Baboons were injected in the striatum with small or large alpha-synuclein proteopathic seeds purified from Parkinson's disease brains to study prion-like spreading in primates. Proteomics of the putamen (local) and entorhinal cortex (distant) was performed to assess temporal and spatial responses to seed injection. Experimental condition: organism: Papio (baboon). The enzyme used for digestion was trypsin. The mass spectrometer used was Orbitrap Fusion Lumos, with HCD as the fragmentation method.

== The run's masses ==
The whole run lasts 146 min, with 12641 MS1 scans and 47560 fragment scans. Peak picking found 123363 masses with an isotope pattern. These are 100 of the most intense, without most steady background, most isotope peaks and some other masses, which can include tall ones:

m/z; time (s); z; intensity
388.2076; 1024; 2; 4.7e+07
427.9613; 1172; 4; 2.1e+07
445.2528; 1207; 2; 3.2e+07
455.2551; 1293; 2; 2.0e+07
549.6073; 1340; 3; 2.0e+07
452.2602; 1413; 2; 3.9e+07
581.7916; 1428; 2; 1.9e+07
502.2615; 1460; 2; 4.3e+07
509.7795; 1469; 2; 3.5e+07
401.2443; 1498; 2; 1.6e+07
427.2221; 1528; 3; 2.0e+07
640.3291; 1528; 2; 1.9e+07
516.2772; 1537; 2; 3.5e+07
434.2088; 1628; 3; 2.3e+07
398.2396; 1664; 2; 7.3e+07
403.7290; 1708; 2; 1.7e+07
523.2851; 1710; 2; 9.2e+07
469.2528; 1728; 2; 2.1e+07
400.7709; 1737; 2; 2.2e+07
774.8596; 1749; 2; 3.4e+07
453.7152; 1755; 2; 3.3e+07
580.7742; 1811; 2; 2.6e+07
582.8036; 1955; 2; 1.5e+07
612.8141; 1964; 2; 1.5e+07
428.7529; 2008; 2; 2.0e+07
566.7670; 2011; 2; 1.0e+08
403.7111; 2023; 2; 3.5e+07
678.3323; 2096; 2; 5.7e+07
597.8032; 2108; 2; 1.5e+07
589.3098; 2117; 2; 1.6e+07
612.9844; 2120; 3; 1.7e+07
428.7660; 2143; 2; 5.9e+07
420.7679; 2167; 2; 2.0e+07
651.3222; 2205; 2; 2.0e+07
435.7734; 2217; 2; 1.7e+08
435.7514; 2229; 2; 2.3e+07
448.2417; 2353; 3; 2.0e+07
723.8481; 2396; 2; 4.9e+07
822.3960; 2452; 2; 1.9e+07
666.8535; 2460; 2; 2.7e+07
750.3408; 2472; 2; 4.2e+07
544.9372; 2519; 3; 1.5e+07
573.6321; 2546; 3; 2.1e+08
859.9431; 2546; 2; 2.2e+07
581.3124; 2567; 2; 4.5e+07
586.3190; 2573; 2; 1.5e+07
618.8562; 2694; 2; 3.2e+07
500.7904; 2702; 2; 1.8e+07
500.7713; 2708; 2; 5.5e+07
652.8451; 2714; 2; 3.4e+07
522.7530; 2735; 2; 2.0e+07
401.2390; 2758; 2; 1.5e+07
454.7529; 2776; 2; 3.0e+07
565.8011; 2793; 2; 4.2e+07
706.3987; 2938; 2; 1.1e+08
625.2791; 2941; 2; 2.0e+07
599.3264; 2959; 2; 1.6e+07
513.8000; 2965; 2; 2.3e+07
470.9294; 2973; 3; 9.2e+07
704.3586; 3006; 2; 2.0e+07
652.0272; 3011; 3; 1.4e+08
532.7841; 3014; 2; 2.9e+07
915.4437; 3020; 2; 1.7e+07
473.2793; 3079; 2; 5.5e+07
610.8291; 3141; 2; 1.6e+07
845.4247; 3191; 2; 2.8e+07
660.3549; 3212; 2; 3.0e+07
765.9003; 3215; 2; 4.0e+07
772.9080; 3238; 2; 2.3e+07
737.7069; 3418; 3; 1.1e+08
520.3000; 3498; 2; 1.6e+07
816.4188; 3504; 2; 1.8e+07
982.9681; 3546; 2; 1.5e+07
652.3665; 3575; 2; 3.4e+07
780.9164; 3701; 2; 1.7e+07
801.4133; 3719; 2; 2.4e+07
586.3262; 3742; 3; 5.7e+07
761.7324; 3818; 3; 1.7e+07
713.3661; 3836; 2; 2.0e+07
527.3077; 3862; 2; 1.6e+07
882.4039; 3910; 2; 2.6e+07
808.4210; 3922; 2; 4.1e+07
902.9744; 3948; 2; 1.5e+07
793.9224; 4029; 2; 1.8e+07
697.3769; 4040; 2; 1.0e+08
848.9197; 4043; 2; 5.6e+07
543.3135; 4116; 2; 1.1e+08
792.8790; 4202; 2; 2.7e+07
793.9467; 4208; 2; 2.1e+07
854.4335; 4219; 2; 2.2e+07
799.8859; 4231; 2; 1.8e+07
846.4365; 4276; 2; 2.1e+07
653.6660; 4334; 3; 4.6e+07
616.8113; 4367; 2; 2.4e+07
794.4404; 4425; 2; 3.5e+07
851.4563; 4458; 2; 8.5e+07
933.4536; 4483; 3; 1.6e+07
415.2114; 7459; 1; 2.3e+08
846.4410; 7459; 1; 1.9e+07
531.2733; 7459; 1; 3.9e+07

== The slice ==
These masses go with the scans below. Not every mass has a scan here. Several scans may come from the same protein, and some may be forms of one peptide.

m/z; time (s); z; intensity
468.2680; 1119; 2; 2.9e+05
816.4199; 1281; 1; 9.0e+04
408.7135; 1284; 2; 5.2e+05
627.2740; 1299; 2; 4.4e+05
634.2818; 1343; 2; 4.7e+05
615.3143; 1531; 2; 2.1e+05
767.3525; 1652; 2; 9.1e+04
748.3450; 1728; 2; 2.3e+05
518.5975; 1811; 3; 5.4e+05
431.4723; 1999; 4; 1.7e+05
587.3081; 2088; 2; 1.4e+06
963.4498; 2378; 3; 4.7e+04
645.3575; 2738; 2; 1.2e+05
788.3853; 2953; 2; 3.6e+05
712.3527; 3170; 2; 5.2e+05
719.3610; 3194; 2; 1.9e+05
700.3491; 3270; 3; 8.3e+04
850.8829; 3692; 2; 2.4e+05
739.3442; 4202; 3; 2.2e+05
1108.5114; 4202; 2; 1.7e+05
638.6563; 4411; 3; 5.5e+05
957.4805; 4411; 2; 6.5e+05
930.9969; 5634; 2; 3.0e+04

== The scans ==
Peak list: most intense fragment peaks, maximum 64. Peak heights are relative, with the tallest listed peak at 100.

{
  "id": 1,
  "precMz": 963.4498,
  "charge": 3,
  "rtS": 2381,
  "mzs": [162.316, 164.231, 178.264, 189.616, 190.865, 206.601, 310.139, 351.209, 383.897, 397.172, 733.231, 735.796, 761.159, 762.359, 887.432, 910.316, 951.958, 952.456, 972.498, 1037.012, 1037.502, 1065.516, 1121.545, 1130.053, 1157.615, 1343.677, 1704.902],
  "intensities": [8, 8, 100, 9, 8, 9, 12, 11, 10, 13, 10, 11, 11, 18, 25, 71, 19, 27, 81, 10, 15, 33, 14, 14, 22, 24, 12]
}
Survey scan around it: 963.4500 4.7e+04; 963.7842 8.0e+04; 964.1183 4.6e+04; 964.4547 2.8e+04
Peptide: EPTSSEQGGLEGSGSAAGEGKPILSEEER
Confidence in the match: 90%
Not ruled out: none
Source protein: UBX domain-containing protein 1 (UBXN1, A0A8I5NYI1, Papio anubis)
Ion assignments:
- 762.359: y6
- 972.498: y8
- 1157.615: y10
- 1343.677: y12
- 887.432: y18++
- 951.958: y19++
- 1037.012: y21++
- 1065.516: y22++
- 310.139: b3-H2O
- 397.172: b4-H2O
- 952.456: y19++ iso1

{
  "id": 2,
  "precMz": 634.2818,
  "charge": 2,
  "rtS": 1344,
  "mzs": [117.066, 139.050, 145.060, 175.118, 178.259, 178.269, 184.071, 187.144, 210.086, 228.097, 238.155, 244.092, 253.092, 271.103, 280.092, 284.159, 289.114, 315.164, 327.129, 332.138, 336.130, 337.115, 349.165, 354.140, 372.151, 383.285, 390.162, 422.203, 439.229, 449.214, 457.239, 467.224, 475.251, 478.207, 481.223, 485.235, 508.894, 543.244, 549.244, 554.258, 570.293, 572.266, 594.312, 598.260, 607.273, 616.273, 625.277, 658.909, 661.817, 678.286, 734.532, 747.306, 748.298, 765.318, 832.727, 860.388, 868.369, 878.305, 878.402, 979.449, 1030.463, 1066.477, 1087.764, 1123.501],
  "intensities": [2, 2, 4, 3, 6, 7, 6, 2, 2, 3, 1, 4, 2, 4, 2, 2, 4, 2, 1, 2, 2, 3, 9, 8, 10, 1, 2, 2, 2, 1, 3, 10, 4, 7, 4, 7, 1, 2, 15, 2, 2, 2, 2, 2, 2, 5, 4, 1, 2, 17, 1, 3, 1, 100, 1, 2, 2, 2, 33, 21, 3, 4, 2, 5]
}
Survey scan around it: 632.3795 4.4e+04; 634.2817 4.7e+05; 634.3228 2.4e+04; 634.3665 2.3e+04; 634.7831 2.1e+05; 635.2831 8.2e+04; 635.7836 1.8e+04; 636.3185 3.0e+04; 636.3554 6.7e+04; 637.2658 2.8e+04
Peptide: GSGSTISEAEC[Propionamide]R
Confidence in the match: 90%
Not ruled out: none
Source protein: PHD finger protein 24 (PHF24, A0A096P197, Papio anubis)
Ion assignments:
- 175.118: y1
- 349.165: y2
- 478.207: y3
- 549.244: y4
- 678.286: y5
- 765.318: y6
- 878.402: y7
- 979.449: y8
- 1066.477: y9
- 1123.501: y10
- 145.060: b2
- 289.114: b4
- 390.162: b5
- 332.138: y2-NH3
- 747.306: y6-H2O
- 748.298: y6-NH3
- 860.388: y7-H2O
- 481.223: y8-H2O++
- 184.071: b3-H2O
- 271.103: b4-H2O
- 372.151: b5-H2O
- 485.235: b6-H2O
- 572.266: b7-H2O
- 117.066: a2
- 625.277: precursor-H2O++

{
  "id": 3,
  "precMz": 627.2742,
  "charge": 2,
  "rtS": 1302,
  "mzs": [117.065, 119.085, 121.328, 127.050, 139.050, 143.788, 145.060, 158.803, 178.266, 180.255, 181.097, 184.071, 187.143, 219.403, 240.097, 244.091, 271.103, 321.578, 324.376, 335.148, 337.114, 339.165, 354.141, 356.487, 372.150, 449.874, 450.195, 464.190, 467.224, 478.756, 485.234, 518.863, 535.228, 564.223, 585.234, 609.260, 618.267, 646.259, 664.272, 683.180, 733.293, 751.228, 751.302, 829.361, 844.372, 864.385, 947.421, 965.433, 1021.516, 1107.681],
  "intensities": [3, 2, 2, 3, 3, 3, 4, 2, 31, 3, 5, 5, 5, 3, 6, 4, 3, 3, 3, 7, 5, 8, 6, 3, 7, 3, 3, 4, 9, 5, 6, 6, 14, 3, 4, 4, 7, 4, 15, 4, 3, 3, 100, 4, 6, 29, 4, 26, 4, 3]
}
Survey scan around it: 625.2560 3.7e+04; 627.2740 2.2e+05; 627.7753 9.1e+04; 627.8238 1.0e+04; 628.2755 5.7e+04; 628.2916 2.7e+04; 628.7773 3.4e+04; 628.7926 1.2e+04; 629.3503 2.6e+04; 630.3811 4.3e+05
Against scan 2, the neutral mass is about 14.02 Da lighter. Recurring here: that scan's b2. Shifted by that mass: that scan's y2 to 335.148, y3 to 464.190, y4 to 535.228, y5 to 664.272, y6 to 751.302.
Peptide: GSGSTISEAEC[Carbamidomethyl]R
Confidence in the match: 99%
Not ruled out: none
Source protein: PHD finger protein 24 (PHF24, A0A096P197, Papio anubis)
Ion assignments:
- 335.148: y2
- 464.190: y3
- 535.228: y4
- 664.272: y5
- 751.302: y6
- 864.385: y7
- 965.433: y8
- 145.060: b2
- 646.259: y5-H2O
- 733.293: y6-H2O
- 947.421: y8-H2O
- 127.050: b2-H2O
- 184.071: b3-H2O
- 271.103: b4-H2O
- 372.150: b5-H2O
- 485.234: b6-H2O
- 117.065: a2
- 618.267: precursor-H2O++

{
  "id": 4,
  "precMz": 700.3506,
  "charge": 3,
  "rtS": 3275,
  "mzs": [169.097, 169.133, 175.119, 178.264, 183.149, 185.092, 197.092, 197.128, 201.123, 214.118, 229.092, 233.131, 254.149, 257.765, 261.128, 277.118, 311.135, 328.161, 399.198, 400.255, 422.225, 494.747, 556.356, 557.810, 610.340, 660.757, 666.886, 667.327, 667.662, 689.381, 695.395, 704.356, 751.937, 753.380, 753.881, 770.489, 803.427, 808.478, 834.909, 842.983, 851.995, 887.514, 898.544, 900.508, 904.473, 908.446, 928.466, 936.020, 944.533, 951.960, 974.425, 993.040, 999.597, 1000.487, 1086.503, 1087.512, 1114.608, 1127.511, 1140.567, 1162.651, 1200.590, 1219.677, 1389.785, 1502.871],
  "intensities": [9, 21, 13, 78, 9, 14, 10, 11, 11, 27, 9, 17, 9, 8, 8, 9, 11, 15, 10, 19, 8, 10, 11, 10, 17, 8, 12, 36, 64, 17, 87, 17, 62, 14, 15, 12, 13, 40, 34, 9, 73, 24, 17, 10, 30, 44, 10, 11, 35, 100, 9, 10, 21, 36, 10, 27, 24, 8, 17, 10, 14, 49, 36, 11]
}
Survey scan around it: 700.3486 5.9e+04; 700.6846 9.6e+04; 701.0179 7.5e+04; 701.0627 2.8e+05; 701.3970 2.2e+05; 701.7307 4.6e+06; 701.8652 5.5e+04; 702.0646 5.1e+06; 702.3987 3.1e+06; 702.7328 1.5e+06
Peptide: VPSFYYRPTPSDC[Carbamidomethyl]QLLR
Confidence in the match: 99%
Not ruled out: none
Source protein: ArfGAP with dual PH domains 1 (A0A096NDP0, Papio anubis)
Ion assignments:
- 175.119: y1
- 689.381: y5
- 494.747: y8++
- 753.380: y12++
- 834.909: y13++
- 908.446: y14++
- 951.960: y15++
- 1000.487: y16++
- 667.327: y16+++
- 197.128: b2
- 169.133: a2
- 667.662: y16+++ iso1
- 753.881: y12++ iso1
Probable second peptide in the scan: VNNASLIGLGYTQTLRPGVK, charge 3, m/z 701.06; its peaks: b2 214.118, b3 328.161, b4 399.198, y4 400.255, y5 556.356, y7 770.489, y8 898.544, y9 999.597, y10 1162.651, y11 1219.677, y13 1389.785, y14 1502.871

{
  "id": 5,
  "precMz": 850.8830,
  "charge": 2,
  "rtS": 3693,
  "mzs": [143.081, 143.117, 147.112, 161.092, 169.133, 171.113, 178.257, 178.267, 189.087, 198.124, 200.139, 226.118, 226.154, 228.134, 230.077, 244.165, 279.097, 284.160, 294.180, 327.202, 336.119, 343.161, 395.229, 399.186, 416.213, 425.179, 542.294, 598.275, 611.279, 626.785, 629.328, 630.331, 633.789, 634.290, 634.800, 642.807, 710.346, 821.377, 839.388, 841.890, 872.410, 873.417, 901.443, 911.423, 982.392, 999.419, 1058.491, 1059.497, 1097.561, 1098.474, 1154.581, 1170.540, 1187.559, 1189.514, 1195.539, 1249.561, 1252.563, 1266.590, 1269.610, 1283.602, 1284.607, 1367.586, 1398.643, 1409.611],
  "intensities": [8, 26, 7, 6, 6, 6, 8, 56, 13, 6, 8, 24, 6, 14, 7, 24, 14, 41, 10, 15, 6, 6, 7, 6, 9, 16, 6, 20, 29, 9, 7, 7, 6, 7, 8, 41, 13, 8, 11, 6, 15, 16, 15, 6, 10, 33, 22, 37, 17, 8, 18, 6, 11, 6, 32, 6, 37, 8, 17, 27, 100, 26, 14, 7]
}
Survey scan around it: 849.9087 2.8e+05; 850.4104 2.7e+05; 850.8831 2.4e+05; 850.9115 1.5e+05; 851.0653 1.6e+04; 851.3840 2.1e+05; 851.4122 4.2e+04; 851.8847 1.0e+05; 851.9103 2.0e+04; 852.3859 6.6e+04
Peptide: STNDDATYTVTAQGEK
Confidence in the match: 90%
Not ruled out: none
Source protein: Fibronectin type III domain containing 7 (FNDC7, A0A096NQY3, Papio anubis)
Ion assignments:
- 147.112: y1
- 1097.561: y10
- 1283.602: y12
- 1398.643: y13
- 189.087: b2
- 1266.590: y12-NH3
- 633.789: y12-NH3++
- 161.092: a2
- 841.890: precursor-H2O++
- 634.290: y12-NH3++ iso1
Probable second peptide in the scan: STLNPQWNESFTFK, charge 2, m/z 849.91; its peaks: y2 294.180, y3 395.229, b4 416.213, y4 542.294, y5 629.328, y7 872.410, y8 1058.491

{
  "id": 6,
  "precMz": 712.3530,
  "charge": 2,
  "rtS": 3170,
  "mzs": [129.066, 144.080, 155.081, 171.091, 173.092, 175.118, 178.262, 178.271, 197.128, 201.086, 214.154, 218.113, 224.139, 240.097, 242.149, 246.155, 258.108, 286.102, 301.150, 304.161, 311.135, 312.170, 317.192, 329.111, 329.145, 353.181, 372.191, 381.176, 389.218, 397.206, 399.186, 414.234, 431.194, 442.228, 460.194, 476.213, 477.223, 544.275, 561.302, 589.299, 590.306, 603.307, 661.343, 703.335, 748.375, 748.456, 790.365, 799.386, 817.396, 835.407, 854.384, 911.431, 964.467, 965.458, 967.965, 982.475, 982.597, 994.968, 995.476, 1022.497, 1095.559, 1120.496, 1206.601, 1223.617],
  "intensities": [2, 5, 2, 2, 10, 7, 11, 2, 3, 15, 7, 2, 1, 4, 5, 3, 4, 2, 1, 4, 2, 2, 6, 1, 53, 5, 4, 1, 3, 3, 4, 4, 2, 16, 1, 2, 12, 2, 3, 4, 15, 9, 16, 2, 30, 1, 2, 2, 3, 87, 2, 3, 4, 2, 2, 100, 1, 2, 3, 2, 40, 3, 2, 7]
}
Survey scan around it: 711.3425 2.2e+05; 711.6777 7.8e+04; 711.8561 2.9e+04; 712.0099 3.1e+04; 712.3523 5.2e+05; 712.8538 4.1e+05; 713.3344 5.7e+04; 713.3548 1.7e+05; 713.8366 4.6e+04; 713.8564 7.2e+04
Peptide: AEQLFSSALC[Carbamidomethyl]AAR
Confidence in the match: 99%
Not ruled out: none
Source protein: Chronophin (PDXP, A0A096NJX4, Papio anubis)
Ion assignments:
- 175.118: y1
- 246.155: y2
- 317.192: y3
- 477.223: y4
- 590.306: y5
- 661.343: y6
- 748.375: y7
- 835.407: y8
- 982.475: y9
- 1095.559: y10
- 1223.617: y11
- 201.086: b2
- 329.145: b3
- 442.228: b4
- 589.299: b5
- 460.194: y4-NH3
- 817.396: y8-H2O
- 964.467: y9-H2O
- 1206.601: y11-NH3
- 603.307: y11-H2O++
- 311.135: b3-H2O
- 173.092: a2
- 301.150: a3
- 414.234: a4
- 561.302: a5
- 214.154: QL-CO internal
- 240.097: EQ-H2O internal
- 242.149: QL internal
- 258.108: EQ internal
- 389.218: QLF internal

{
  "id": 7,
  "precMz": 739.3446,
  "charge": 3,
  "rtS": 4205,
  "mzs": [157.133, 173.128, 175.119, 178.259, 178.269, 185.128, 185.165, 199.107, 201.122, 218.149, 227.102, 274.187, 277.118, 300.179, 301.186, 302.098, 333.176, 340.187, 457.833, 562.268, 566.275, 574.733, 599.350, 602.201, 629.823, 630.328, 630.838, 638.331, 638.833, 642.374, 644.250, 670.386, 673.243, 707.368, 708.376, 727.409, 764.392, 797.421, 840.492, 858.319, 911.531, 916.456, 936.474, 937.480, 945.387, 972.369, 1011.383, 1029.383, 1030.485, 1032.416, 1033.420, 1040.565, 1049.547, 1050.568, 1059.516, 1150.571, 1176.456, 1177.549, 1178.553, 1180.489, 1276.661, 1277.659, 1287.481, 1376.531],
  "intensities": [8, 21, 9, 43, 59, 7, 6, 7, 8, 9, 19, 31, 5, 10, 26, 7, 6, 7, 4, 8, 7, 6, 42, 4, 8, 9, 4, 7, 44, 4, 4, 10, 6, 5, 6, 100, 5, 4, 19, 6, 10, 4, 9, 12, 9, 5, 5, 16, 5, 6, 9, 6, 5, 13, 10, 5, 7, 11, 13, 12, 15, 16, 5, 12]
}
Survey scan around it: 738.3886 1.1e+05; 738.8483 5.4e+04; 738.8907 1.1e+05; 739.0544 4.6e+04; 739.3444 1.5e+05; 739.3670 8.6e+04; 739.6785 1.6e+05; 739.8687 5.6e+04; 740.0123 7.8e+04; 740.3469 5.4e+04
Peptide: DGEAGGDAGQGGGFEALGAPLDVR
Confidence in the match: 99%
Not ruled out: none
Source protein: Kelch repeat and BTB domain containing 11 (KBTBD11, A0A2I3MDD5, Papio anubis)
Ion assignments:
- 175.119: y1
- 274.187: y2
- 599.350: y5
- 300.179: y5++
- 670.386: y6
- 727.409: y7
- 840.492: y8
- 911.531: y9
- 1040.565: y10
- 302.098: b3
- 602.201: b7
- 673.243: b8
- 858.319: b10
- 972.369: b12
- 1029.383: b13
- 1176.456: b14
- 1376.531: b16
- 1011.383: b13-H2O
- 1287.481: b15-H2O

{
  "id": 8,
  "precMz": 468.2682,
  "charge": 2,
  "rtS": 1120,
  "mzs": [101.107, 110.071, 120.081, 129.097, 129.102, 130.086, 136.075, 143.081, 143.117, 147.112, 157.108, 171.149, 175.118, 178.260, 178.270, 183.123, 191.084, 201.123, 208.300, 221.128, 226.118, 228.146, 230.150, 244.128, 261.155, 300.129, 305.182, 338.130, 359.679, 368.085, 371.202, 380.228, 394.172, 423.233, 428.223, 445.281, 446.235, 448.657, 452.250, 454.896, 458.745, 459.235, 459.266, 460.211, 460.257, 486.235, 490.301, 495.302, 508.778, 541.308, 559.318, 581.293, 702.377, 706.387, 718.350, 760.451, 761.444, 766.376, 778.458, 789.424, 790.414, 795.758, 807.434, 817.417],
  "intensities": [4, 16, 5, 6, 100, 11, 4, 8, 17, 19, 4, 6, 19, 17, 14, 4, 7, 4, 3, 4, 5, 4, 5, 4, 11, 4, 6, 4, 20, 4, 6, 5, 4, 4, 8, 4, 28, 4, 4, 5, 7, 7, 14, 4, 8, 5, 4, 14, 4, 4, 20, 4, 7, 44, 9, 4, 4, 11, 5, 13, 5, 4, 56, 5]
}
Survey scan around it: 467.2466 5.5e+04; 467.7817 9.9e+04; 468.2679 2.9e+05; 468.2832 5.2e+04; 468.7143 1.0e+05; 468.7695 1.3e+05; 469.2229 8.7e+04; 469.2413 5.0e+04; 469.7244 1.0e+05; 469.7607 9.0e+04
Peptide: KTFLGQNK
Confidence in the match: 99%
Not ruled out: none
Source protein: RUN and FYVE domain containing 3 (A0A096MZ45, Papio anubis)
Ion assignments:
- 147.112: y1
- 261.155: y2
- 446.235: y4
- 559.318: y5
- 706.387: y6
- 807.434: y7
- 230.150: b2
- 490.301: b4
- 789.424: b7
- 129.102: y1-H2O
- 130.086: y1-NH3
- 244.128: y2-NH3
- 371.202: y3-H2O
- 428.223: y4-H2O
- 790.414: y7-NH3
- 101.107: a1
- 459.266: precursor-H2O++
- 300.129: GQN internal
- 120.081: immonium F

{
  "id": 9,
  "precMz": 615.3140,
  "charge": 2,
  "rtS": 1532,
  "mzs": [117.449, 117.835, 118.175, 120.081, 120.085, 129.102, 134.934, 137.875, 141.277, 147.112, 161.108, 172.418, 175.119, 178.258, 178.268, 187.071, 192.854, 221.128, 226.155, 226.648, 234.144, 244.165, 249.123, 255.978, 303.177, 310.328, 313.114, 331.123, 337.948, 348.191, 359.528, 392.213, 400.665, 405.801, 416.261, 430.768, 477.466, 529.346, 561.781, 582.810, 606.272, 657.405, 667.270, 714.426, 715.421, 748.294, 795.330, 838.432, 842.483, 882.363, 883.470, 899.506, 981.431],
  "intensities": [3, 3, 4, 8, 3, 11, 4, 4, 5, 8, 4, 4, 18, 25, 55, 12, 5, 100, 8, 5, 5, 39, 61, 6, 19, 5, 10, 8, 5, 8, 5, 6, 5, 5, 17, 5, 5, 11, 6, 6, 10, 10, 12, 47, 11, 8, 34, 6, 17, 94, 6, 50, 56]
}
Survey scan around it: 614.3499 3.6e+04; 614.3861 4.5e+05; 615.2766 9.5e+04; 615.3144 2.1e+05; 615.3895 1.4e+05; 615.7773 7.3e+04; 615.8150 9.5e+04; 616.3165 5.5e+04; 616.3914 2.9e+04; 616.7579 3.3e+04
Peptide: GSGEGQGQILQR
Confidence in the match: 99%
Not ruled out: none
Source protein: SET binding factor 1 (SBF1, A0A2I3MBX1, Papio anubis)
Ion assignments:
- 175.119: y1
- 303.177: y2
- 416.261: y3
- 529.346: y4
- 657.405: y5
- 714.426: y6
- 842.483: y7
- 899.506: y8
- 331.123: b4
- 313.114: b4-H2O
Probable second peptide in the scan: TFVSGAC[Carbamidomethyl]DASSK, charge 2, m/z 615.28; its peaks: y1 147.112, y2 234.144, b2 249.123, b3 348.191, y4 392.213, y6 667.270, y8 795.330, y9 882.363, y10 981.431

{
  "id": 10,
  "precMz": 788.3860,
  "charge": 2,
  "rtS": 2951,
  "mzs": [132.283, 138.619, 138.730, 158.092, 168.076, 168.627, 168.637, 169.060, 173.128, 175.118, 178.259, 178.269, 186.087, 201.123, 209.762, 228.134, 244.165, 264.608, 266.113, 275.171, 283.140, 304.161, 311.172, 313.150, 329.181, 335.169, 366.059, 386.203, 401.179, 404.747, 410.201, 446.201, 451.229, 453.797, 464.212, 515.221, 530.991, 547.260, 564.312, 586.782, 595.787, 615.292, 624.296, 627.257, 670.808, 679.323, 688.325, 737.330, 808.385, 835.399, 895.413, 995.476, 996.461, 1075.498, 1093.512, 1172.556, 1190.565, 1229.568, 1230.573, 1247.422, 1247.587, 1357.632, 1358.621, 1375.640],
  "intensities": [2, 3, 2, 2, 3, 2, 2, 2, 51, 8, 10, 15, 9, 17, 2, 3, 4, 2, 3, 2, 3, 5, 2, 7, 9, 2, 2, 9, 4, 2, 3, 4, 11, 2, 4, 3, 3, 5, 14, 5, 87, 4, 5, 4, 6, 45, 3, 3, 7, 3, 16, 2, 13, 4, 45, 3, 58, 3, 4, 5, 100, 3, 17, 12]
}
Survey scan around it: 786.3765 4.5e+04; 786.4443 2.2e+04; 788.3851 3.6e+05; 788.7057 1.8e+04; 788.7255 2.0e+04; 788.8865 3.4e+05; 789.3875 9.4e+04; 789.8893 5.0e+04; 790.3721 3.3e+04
Peptide: TVQGPPTSEDIFER
Confidence in the match: 99%
Not ruled out: none
Source protein: Ornithine aminotransferase (OAT, A0A096NU53, Papio anubis)
Ion assignments:
- 175.118: y1
- 304.161: y2
- 451.229: y3
- 564.312: y4
- 808.385: y6
- 895.413: y7
- 996.461: y8
- 1093.512: y9
- 547.260: y9++
- 1190.565: y10
- 595.787: y10++
- 1247.587: y11
- 624.296: y11++
- 1375.640: y12
- 688.325: y12++
- 201.123: b2
- 329.181: b3
- 386.203: b4
- 158.092: y1-NH3
- 1075.498: y9-H2O
- 1172.556: y10-H2O
- 586.782: y10-H2O++
- 1229.568: y11-H2O
- 615.292: y11-H2O++
- 1357.632: y12-H2O
- 1358.621: y12-NH3
- 679.323: y12-H2O++
- 311.172: b3-H2O
- 173.128: a2
- 186.087: QG internal
- 228.134: VQ internal
- 283.140: QGP internal
- 627.257: PPTSED internal
- 1230.573: y11-H2O iso1

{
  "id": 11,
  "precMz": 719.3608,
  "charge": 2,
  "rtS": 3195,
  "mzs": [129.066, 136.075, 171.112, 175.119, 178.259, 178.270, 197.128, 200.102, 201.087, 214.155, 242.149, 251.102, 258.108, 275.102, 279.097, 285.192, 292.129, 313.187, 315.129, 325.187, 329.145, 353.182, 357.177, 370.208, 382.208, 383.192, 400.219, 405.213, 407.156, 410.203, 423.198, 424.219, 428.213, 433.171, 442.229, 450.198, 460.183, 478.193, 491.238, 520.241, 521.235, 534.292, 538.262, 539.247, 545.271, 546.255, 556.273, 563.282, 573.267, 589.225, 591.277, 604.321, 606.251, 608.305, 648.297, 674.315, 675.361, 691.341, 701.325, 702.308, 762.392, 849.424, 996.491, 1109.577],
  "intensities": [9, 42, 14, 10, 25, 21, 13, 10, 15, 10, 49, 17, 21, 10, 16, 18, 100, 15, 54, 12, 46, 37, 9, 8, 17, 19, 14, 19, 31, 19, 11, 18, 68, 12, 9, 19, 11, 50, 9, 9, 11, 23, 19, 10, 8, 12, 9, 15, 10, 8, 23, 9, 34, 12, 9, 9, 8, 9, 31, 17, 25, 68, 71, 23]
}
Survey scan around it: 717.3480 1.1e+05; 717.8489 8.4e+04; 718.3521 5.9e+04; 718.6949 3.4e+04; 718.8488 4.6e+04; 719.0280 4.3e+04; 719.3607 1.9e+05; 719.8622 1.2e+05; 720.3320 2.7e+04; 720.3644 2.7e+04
Relative to scan 6, the neutral mass is about 14.02 Da heavier. Shared peaks include scan 6's b2, b3, b4 and y1. Moved by the same mass: that scan's y4 to 491.238, y5 to 604.321, y6 to 675.361, y7 to 762.392, y8 to 849.424.
Peptide: AEQLFSSALC[Propionamide]AAR
Confidence in the match: 70%
Not ruled out: another sequence or form (confidence 30%)
Source protein: Chronophin (PDXP, A0A096NJX4, Papio anubis), if the peptide is right
Ion assignments:
- 175.119: y1
- 491.238: y4
- 604.321: y5
- 675.361: y6
- 762.392: y7
- 849.424: y8
- 996.491: y9
- 1109.577: y10
- 201.087: b2
- 329.145: b3
- 442.229: b4
- 424.219: b4-H2O

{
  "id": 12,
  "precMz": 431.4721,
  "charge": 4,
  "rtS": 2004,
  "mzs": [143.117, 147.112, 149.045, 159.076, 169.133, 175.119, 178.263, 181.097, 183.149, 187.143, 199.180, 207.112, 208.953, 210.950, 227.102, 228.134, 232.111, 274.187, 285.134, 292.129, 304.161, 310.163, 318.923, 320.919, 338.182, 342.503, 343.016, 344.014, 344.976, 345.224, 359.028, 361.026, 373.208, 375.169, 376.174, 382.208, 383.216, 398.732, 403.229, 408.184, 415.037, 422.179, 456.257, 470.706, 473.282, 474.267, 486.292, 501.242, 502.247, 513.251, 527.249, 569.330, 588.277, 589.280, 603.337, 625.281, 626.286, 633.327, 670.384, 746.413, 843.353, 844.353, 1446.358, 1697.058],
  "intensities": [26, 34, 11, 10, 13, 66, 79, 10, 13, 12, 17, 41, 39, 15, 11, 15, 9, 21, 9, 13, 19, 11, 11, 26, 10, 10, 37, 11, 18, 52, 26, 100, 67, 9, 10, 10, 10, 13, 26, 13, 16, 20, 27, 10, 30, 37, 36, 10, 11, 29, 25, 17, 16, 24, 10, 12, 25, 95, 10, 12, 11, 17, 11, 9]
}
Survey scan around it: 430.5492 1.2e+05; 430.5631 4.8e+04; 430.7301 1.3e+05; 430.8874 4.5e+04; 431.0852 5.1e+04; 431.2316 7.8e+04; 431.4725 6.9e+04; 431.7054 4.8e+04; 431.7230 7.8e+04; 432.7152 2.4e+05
Peptide: YGAHNYHPLPVAVER
Confidence in the match: 99%
Not ruled out: none
Source protein: Ornithine aminotransferase (OAT, A0A096NU53, Papio anubis)
Ion assignments:
- 175.119: y1
- 304.161: y2
- 403.229: y3
- 474.267: y4
- 670.384: y6
- 292.129: b3
- 843.353: b7
- 422.179: b7++
- 470.706: b8++
- 527.249: b9++
- 456.257: y4-H2O
Probable second peptide in the scan: GGIM[Oxidation]LPEK, charge 2, m/z 430.73; its peaks: y1 147.112, b3 228.134, y3 373.208, b4 375.169, y4 486.292, y5 633.327, y6 746.413

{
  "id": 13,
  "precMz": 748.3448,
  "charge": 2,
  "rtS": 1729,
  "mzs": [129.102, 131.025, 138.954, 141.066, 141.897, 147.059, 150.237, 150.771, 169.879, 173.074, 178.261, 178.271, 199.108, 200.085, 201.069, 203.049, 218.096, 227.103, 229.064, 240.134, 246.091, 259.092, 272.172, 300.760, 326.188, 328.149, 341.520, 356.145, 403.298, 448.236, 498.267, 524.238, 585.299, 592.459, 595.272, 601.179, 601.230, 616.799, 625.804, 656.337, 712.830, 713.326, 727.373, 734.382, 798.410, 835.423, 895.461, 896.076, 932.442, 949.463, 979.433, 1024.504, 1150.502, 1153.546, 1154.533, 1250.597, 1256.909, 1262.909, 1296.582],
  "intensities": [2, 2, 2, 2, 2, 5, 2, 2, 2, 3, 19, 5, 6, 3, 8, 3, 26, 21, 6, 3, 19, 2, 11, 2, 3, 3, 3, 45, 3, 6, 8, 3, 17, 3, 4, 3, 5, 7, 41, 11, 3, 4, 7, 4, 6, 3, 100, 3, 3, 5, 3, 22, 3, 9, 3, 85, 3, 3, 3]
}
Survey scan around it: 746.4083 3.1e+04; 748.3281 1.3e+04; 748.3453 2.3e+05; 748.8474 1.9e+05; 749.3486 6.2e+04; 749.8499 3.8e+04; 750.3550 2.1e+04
Peptide: AC[Propionamide]PEEPAAASPEPR
Confidence in the match: 90%
Not ruled out: none
Source protein: Kelch repeat and BTB domain containing 11 (KBTBD11, A0A2I3MDD5, Papio anubis)
Ion assignments:
- 272.172: y2
- 498.267: y4
- 585.299: y5
- 656.337: y6
- 727.373: y7
- 798.410: y8
- 895.461: y9
- 448.236: y9++
- 1024.504: y10
- 1153.546: y11
- 1250.597: y12
- 625.804: y12++
- 712.830: y13++
- 246.091: b2
- 601.230: b5
- 616.799: y12-H2O++
- 218.096: a2
- 199.108: PE-CO internal
- 227.103: PE internal
- 240.134: PAA internal
- 259.092: EE internal
- 356.145: PEE internal
- 524.238: PEEPA internal
- 595.272: PEEPAA internal
- 713.326: y13++ iso1

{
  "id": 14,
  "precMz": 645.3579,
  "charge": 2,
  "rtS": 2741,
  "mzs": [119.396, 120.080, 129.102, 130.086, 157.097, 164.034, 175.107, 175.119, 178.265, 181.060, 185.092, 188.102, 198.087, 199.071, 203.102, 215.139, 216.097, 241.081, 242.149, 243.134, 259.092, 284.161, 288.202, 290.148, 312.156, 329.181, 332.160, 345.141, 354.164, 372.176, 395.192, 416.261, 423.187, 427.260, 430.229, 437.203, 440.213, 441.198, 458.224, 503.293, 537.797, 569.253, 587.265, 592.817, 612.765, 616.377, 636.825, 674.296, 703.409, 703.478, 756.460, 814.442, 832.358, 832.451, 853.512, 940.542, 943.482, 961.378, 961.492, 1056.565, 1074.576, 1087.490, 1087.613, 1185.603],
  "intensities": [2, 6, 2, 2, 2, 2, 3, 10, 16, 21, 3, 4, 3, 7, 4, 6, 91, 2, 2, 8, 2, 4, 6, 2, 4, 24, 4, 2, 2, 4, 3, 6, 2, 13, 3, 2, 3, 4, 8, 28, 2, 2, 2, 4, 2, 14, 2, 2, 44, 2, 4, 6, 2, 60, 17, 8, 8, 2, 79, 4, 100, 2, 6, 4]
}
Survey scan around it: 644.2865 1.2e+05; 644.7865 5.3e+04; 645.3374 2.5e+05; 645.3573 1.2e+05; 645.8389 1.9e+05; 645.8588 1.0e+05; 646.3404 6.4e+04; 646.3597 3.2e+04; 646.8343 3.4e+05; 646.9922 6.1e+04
Peptide: TTFSPPVVAATAK
Confidence in the match: 90%
Not ruled out: none
Source protein: RAP1 GTPase activating protein 2 (RAP1GAP2, A0A2I3M1N8, Papio anubis)
Ion assignments:
- 756.460: y8
- 853.512: y9
- 427.260: y9++
- 940.542: y10
- 1087.613: y11
- 203.102: b2
- 437.203: b4
- 129.102: y1-H2O
- 130.086: y1-NH3
- 185.092: b2-H2O
- 332.160: b3-H2O
- 175.107: a2
- 120.080: immonium F

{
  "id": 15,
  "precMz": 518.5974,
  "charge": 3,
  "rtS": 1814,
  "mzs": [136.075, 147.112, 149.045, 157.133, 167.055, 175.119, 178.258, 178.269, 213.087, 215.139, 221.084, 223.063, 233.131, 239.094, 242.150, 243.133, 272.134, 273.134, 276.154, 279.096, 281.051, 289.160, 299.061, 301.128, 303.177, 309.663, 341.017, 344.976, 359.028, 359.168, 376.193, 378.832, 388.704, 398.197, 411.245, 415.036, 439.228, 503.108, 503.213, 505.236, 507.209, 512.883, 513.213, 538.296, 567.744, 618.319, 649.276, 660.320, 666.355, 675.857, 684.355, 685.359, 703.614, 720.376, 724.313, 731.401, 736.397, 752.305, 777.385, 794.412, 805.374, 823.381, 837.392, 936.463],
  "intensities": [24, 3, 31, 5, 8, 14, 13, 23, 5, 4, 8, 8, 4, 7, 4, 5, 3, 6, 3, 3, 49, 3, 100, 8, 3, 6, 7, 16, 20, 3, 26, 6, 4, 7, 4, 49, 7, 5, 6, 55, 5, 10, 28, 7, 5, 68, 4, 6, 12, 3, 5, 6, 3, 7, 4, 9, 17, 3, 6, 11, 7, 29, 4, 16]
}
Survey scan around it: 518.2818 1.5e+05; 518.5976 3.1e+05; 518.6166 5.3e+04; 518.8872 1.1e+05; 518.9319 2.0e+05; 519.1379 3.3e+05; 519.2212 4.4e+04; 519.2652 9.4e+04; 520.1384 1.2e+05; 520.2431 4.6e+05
Peptide: VKEESSYILESNR
Confidence in the match: 99%
Not ruled out: none
Source protein: RUN and FYVE domain containing 3 (A0A096MZ45, Papio anubis)
Ion assignments:
- 175.119: y1
- 289.160: y2
- 376.193: y3
- 505.236: y4
- 618.319: y5
- 309.663: y5++
- 731.401: y6
- 660.320: b6
- 823.381: b7
- 936.463: b8
- 272.134: y2-NH3
- 359.168: y3-NH3
- 439.228: y7-NH3++
- 805.374: b7-H2O
- 136.075: immonium Y

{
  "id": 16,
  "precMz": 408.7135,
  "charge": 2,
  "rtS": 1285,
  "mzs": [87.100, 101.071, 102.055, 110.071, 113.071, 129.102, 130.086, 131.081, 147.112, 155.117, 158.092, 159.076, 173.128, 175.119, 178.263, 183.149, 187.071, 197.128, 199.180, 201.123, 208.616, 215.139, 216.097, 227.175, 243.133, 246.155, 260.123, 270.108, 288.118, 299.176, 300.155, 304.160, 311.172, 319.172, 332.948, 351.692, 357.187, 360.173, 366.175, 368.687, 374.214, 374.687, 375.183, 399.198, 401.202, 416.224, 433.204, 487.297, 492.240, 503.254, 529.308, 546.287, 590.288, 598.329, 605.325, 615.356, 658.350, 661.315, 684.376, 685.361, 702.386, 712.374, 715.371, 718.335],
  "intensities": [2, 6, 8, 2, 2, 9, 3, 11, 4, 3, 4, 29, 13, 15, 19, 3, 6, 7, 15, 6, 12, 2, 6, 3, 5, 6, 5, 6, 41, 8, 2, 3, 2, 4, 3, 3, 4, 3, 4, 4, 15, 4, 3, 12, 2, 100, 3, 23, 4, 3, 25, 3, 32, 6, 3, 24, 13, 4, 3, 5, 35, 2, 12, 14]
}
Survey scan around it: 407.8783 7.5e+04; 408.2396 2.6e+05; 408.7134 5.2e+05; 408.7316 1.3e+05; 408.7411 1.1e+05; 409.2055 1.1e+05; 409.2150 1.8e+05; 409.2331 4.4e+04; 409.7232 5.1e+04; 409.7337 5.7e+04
Peptide: TGELPGSR
Confidence in the match: 99%
Not ruled out: none
Source protein: PHD finger protein 24 (PHF24, A0A096P197, Papio anubis)
Ion assignments:
- 175.119: y1
- 319.172: y3
- 416.224: y4
- 208.616: y4++
- 529.308: y5
- 658.350: y6
- 715.371: y7
- 159.076: b2
- 288.118: b3
- 401.202: b4
- 158.092: y1-NH3
- 399.198: y4-NH3
- 270.108: b3-H2O
- 131.081: a2
- 260.123: a3
- 187.071: GE internal
- 215.139: EL-CO internal
- 243.133: EL internal
- 300.155: GEL internal
- 102.055: immonium E
Probable second peptide in the scan: VGDLEER, charge 2, m/z 409.21; its peaks: y2 304.160, y3 433.204, y4 546.287, y5 661.315, y6 718.335

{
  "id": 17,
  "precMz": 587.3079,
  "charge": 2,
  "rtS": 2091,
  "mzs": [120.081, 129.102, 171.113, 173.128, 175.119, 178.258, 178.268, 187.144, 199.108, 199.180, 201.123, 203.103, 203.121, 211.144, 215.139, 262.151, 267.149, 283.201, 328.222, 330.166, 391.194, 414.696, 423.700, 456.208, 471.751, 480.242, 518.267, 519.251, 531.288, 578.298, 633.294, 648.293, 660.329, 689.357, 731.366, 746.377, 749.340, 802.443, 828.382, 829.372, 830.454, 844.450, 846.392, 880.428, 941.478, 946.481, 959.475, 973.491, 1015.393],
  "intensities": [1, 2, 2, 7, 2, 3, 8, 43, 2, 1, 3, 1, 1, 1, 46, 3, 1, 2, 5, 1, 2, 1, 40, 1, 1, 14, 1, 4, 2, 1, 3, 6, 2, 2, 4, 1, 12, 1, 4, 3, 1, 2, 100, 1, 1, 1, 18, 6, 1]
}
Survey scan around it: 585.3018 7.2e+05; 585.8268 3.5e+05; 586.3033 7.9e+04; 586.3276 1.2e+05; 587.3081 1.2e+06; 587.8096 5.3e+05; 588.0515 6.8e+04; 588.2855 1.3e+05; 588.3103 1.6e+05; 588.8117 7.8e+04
Peptide: TLLPTEQESR
Confidence in the match: 99%
Not ruled out: none
Source protein: PHD finger protein 24 (PHF24, A0A096P197, Papio anubis)
Ion assignments:
- 175.119: y1
- 262.151: y2
- 391.194: y3
- 519.251: y4
- 648.293: y5
- 749.340: y6
- 846.392: y7
- 423.700: y7++
- 959.475: y8
- 480.242: y8++
- 215.139: b2
- 328.222: b3
- 828.382: y7-H2O
- 829.372: y7-NH3
- 414.696: y7-H2O++
- 187.144: a2
- 578.298: precursor-H2O++
- 171.113: PT-CO internal
- 199.108: PT internal
- 211.144: LP internal
- 456.208: PTEQ internal

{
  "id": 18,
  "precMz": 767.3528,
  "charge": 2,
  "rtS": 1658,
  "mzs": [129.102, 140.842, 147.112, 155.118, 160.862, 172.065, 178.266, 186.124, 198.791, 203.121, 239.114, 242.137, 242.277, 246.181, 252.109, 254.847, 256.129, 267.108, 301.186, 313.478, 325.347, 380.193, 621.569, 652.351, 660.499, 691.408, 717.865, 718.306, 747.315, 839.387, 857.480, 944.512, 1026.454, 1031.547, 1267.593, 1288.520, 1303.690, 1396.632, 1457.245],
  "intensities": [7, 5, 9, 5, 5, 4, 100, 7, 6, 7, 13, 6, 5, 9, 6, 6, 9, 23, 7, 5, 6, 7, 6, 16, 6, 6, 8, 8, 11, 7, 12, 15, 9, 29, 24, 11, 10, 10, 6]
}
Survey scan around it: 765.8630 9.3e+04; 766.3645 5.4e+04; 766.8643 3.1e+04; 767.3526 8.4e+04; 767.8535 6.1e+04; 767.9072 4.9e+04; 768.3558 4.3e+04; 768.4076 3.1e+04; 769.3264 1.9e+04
Peptide: HELQANC[Carbamidomethyl]YE[Methyl]EVK
Confidence in the match: 45%
Not ruled out: HELQANC[Carbamidomethyl]YEE[Methyl]VK (confidence 45%); another sequence or form (confidence 10%)
Localization is not certain.
Source protein: Cofilin 1 (A0A096P5B3, Papio anubis)
Ion assignments, assuming the first:
- 147.112: y1
- 246.181: y2
- 1026.454: y8
- 1267.593: y10
- 1396.632: y11
- 267.108: b2
- 380.193: b3
- 1288.520: b10
- 129.102: y1-H2O
- 239.114: a2

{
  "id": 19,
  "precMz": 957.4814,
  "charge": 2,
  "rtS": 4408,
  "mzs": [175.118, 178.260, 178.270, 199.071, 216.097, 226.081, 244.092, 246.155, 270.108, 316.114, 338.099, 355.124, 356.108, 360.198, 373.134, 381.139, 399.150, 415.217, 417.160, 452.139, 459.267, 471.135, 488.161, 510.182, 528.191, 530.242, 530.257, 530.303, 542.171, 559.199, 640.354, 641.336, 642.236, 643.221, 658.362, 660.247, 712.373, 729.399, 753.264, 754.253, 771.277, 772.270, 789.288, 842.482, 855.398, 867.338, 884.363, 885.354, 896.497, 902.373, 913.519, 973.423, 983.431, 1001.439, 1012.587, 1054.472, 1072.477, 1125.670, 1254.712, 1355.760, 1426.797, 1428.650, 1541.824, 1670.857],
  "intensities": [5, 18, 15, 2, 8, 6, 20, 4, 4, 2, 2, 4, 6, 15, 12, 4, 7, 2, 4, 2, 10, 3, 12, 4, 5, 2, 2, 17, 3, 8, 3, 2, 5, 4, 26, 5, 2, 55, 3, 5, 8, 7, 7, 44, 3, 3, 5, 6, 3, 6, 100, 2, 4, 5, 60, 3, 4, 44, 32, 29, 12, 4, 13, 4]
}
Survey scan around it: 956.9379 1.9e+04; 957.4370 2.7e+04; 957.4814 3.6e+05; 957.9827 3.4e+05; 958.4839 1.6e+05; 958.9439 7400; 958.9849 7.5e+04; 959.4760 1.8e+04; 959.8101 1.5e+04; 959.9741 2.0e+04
Peptide: NEEDATELVALAQAVNAR
Confidence in the match: 99%
Not ruled out: none
Source protein: Ubiquitin-like modifier-activating enzyme 1 (UBA1, A0A096N6N8, Papio anubis)
Ion assignments:
- 175.118: y1
- 246.155: y2
- 360.198: y3
- 459.267: y4
- 530.303: y5
- 658.362: y6
- 729.399: y7
- 842.482: y8
- 913.519: y9
- 1012.587: y10
- 1125.670: y11
- 1254.712: y12
- 1355.760: y13
- 1426.797: y14
- 1541.824: y15
- 1670.857: y16
- 244.092: b2
- 373.134: b3
- 488.161: b4
- 559.199: b5
- 660.247: b6
- 789.288: b7
- 902.373: b8
- 1001.439: b9
- 1072.477: b10
- 641.336: y6-NH3
- 712.373: y7-NH3
- 896.497: y9-NH3
- 226.081: b2-H2O
- 355.124: b3-H2O
- 356.108: b3-NH3
- 471.135: b4-NH3
- 542.171: b5-NH3
- 642.236: b6-H2O
- 643.221: b6-NH3
- 771.277: b7-H2O
- 884.363: b8-H2O
- 983.431: b9-H2O
- 1054.472: b10-H2O
- 216.097: a2
- 316.114: EDA internal
- 415.217: ATEL internal
- 417.160: EDAT internal

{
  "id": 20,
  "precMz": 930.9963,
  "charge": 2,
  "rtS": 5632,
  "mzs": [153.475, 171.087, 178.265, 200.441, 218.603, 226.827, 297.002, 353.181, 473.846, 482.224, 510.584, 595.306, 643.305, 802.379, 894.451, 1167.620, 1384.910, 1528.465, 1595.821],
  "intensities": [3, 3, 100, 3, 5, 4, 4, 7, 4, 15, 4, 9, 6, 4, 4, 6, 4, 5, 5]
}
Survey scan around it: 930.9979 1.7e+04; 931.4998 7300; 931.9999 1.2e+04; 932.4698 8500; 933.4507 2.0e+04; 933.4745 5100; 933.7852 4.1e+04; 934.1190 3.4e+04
Peptide: [Gln->pyro-Glu]-QIQELVEAIVLPM[Oxidation]NHK
Confidence in the match: 90%
Not ruled out: none
Source protein: 26S proteasome regulatory subunit 6A (PSMC3, A0A096N8F7, Papio anubis)
Ion assignments:
- 1167.620: y10
- 353.181: b3
- 482.224: b4
- 595.306: b5
- 894.451: b8

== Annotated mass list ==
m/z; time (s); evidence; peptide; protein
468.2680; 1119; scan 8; KTFLGQNK; RUN and FYVE domain containing 3 (A0A096MZ45)
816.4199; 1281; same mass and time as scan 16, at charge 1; TGELPGSR; PHF24
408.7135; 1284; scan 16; TGELPGSR; PHF24
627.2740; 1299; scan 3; GSGSTISEAEC[Carbamidomethyl]R; PHF24
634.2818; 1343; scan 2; GSGSTISEAEC[Propionamide]R; PHF24
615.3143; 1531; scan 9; GSGEGQGQILQR; SBF1
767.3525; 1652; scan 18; HELQANC[Carbamidomethyl]YE[Methyl]EVK (site uncertain); Cofilin 1 (A0A096P5B3)
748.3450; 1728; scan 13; AC[Propionamide]PEEPAAASPEPR; KBTBD11
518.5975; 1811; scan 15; VKEESSYILESNR; RUN and FYVE domain containing 3 (A0A096MZ45)
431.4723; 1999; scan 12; YGAHNYHPLPVAVER; OAT
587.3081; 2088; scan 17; TLLPTEQESR; PHF24
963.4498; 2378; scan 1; EPTSSEQGGLEGSGSAAGEGKPILSEEER; UBXN1
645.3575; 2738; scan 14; TTFSPPVVAATAK; RAP1GAP2
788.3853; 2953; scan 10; TVQGPPTSEDIFER; OAT
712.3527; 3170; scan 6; AEQLFSSALC[Carbamidomethyl]AAR; PDXP
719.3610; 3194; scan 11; AEQLFSSALC[Propionamide]AAR (uncertain); PDXP, if the peptide is right
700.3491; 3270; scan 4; VPSFYYRPTPSDC[Carbamidomethyl]QLLR; ArfGAP with dual PH domains 1 (A0A096NDP0)
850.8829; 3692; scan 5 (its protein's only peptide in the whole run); STNDDATYTVTAQGEK; FNDC7 (rests on one peptide)
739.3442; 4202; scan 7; DGEAGGDAGQGGGFEALGAPLDVR; KBTBD11
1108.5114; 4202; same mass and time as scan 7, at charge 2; DGEAGGDAGQGGGFEALGAPLDVR; KBTBD11
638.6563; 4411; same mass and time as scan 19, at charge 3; NEEDATELVALAQAVNAR; UBA1
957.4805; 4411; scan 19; NEEDATELVALAQAVNAR; UBA1
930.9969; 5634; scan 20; [Gln->pyro-Glu]-QIQELVEAIVLPM[Oxidation]NHK; PSMC3

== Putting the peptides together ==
- Scans 2, 3, 16 and 17: 3 peptides of PHD finger protein 24 (PHF24, A0A096P197, Papio anubis). These scans cover residues 91-98, 360-371 and 414-423 of its 454 residues.
- Scans 7 and 13: 2 peptides of Kelch repeat and BTB domain containing 11 (KBTBD11, A0A2I3MDD5, Papio anubis). These scans cover residues 98-111 and 578-601 of its 623 residues.
- Scans 8 and 15: 2 peptides of RUN and FYVE domain containing 3 (A0A096MZ45, Papio anubis). These scans cover residues 120-127 and 316-328 of its 620 residues.
- Scans 10 and 12: 2 peptides of Ornithine aminotransferase (OAT, A0A096NU53, Papio anubis). These scans cover residues 33-46 and 50-64 of its 439 residues.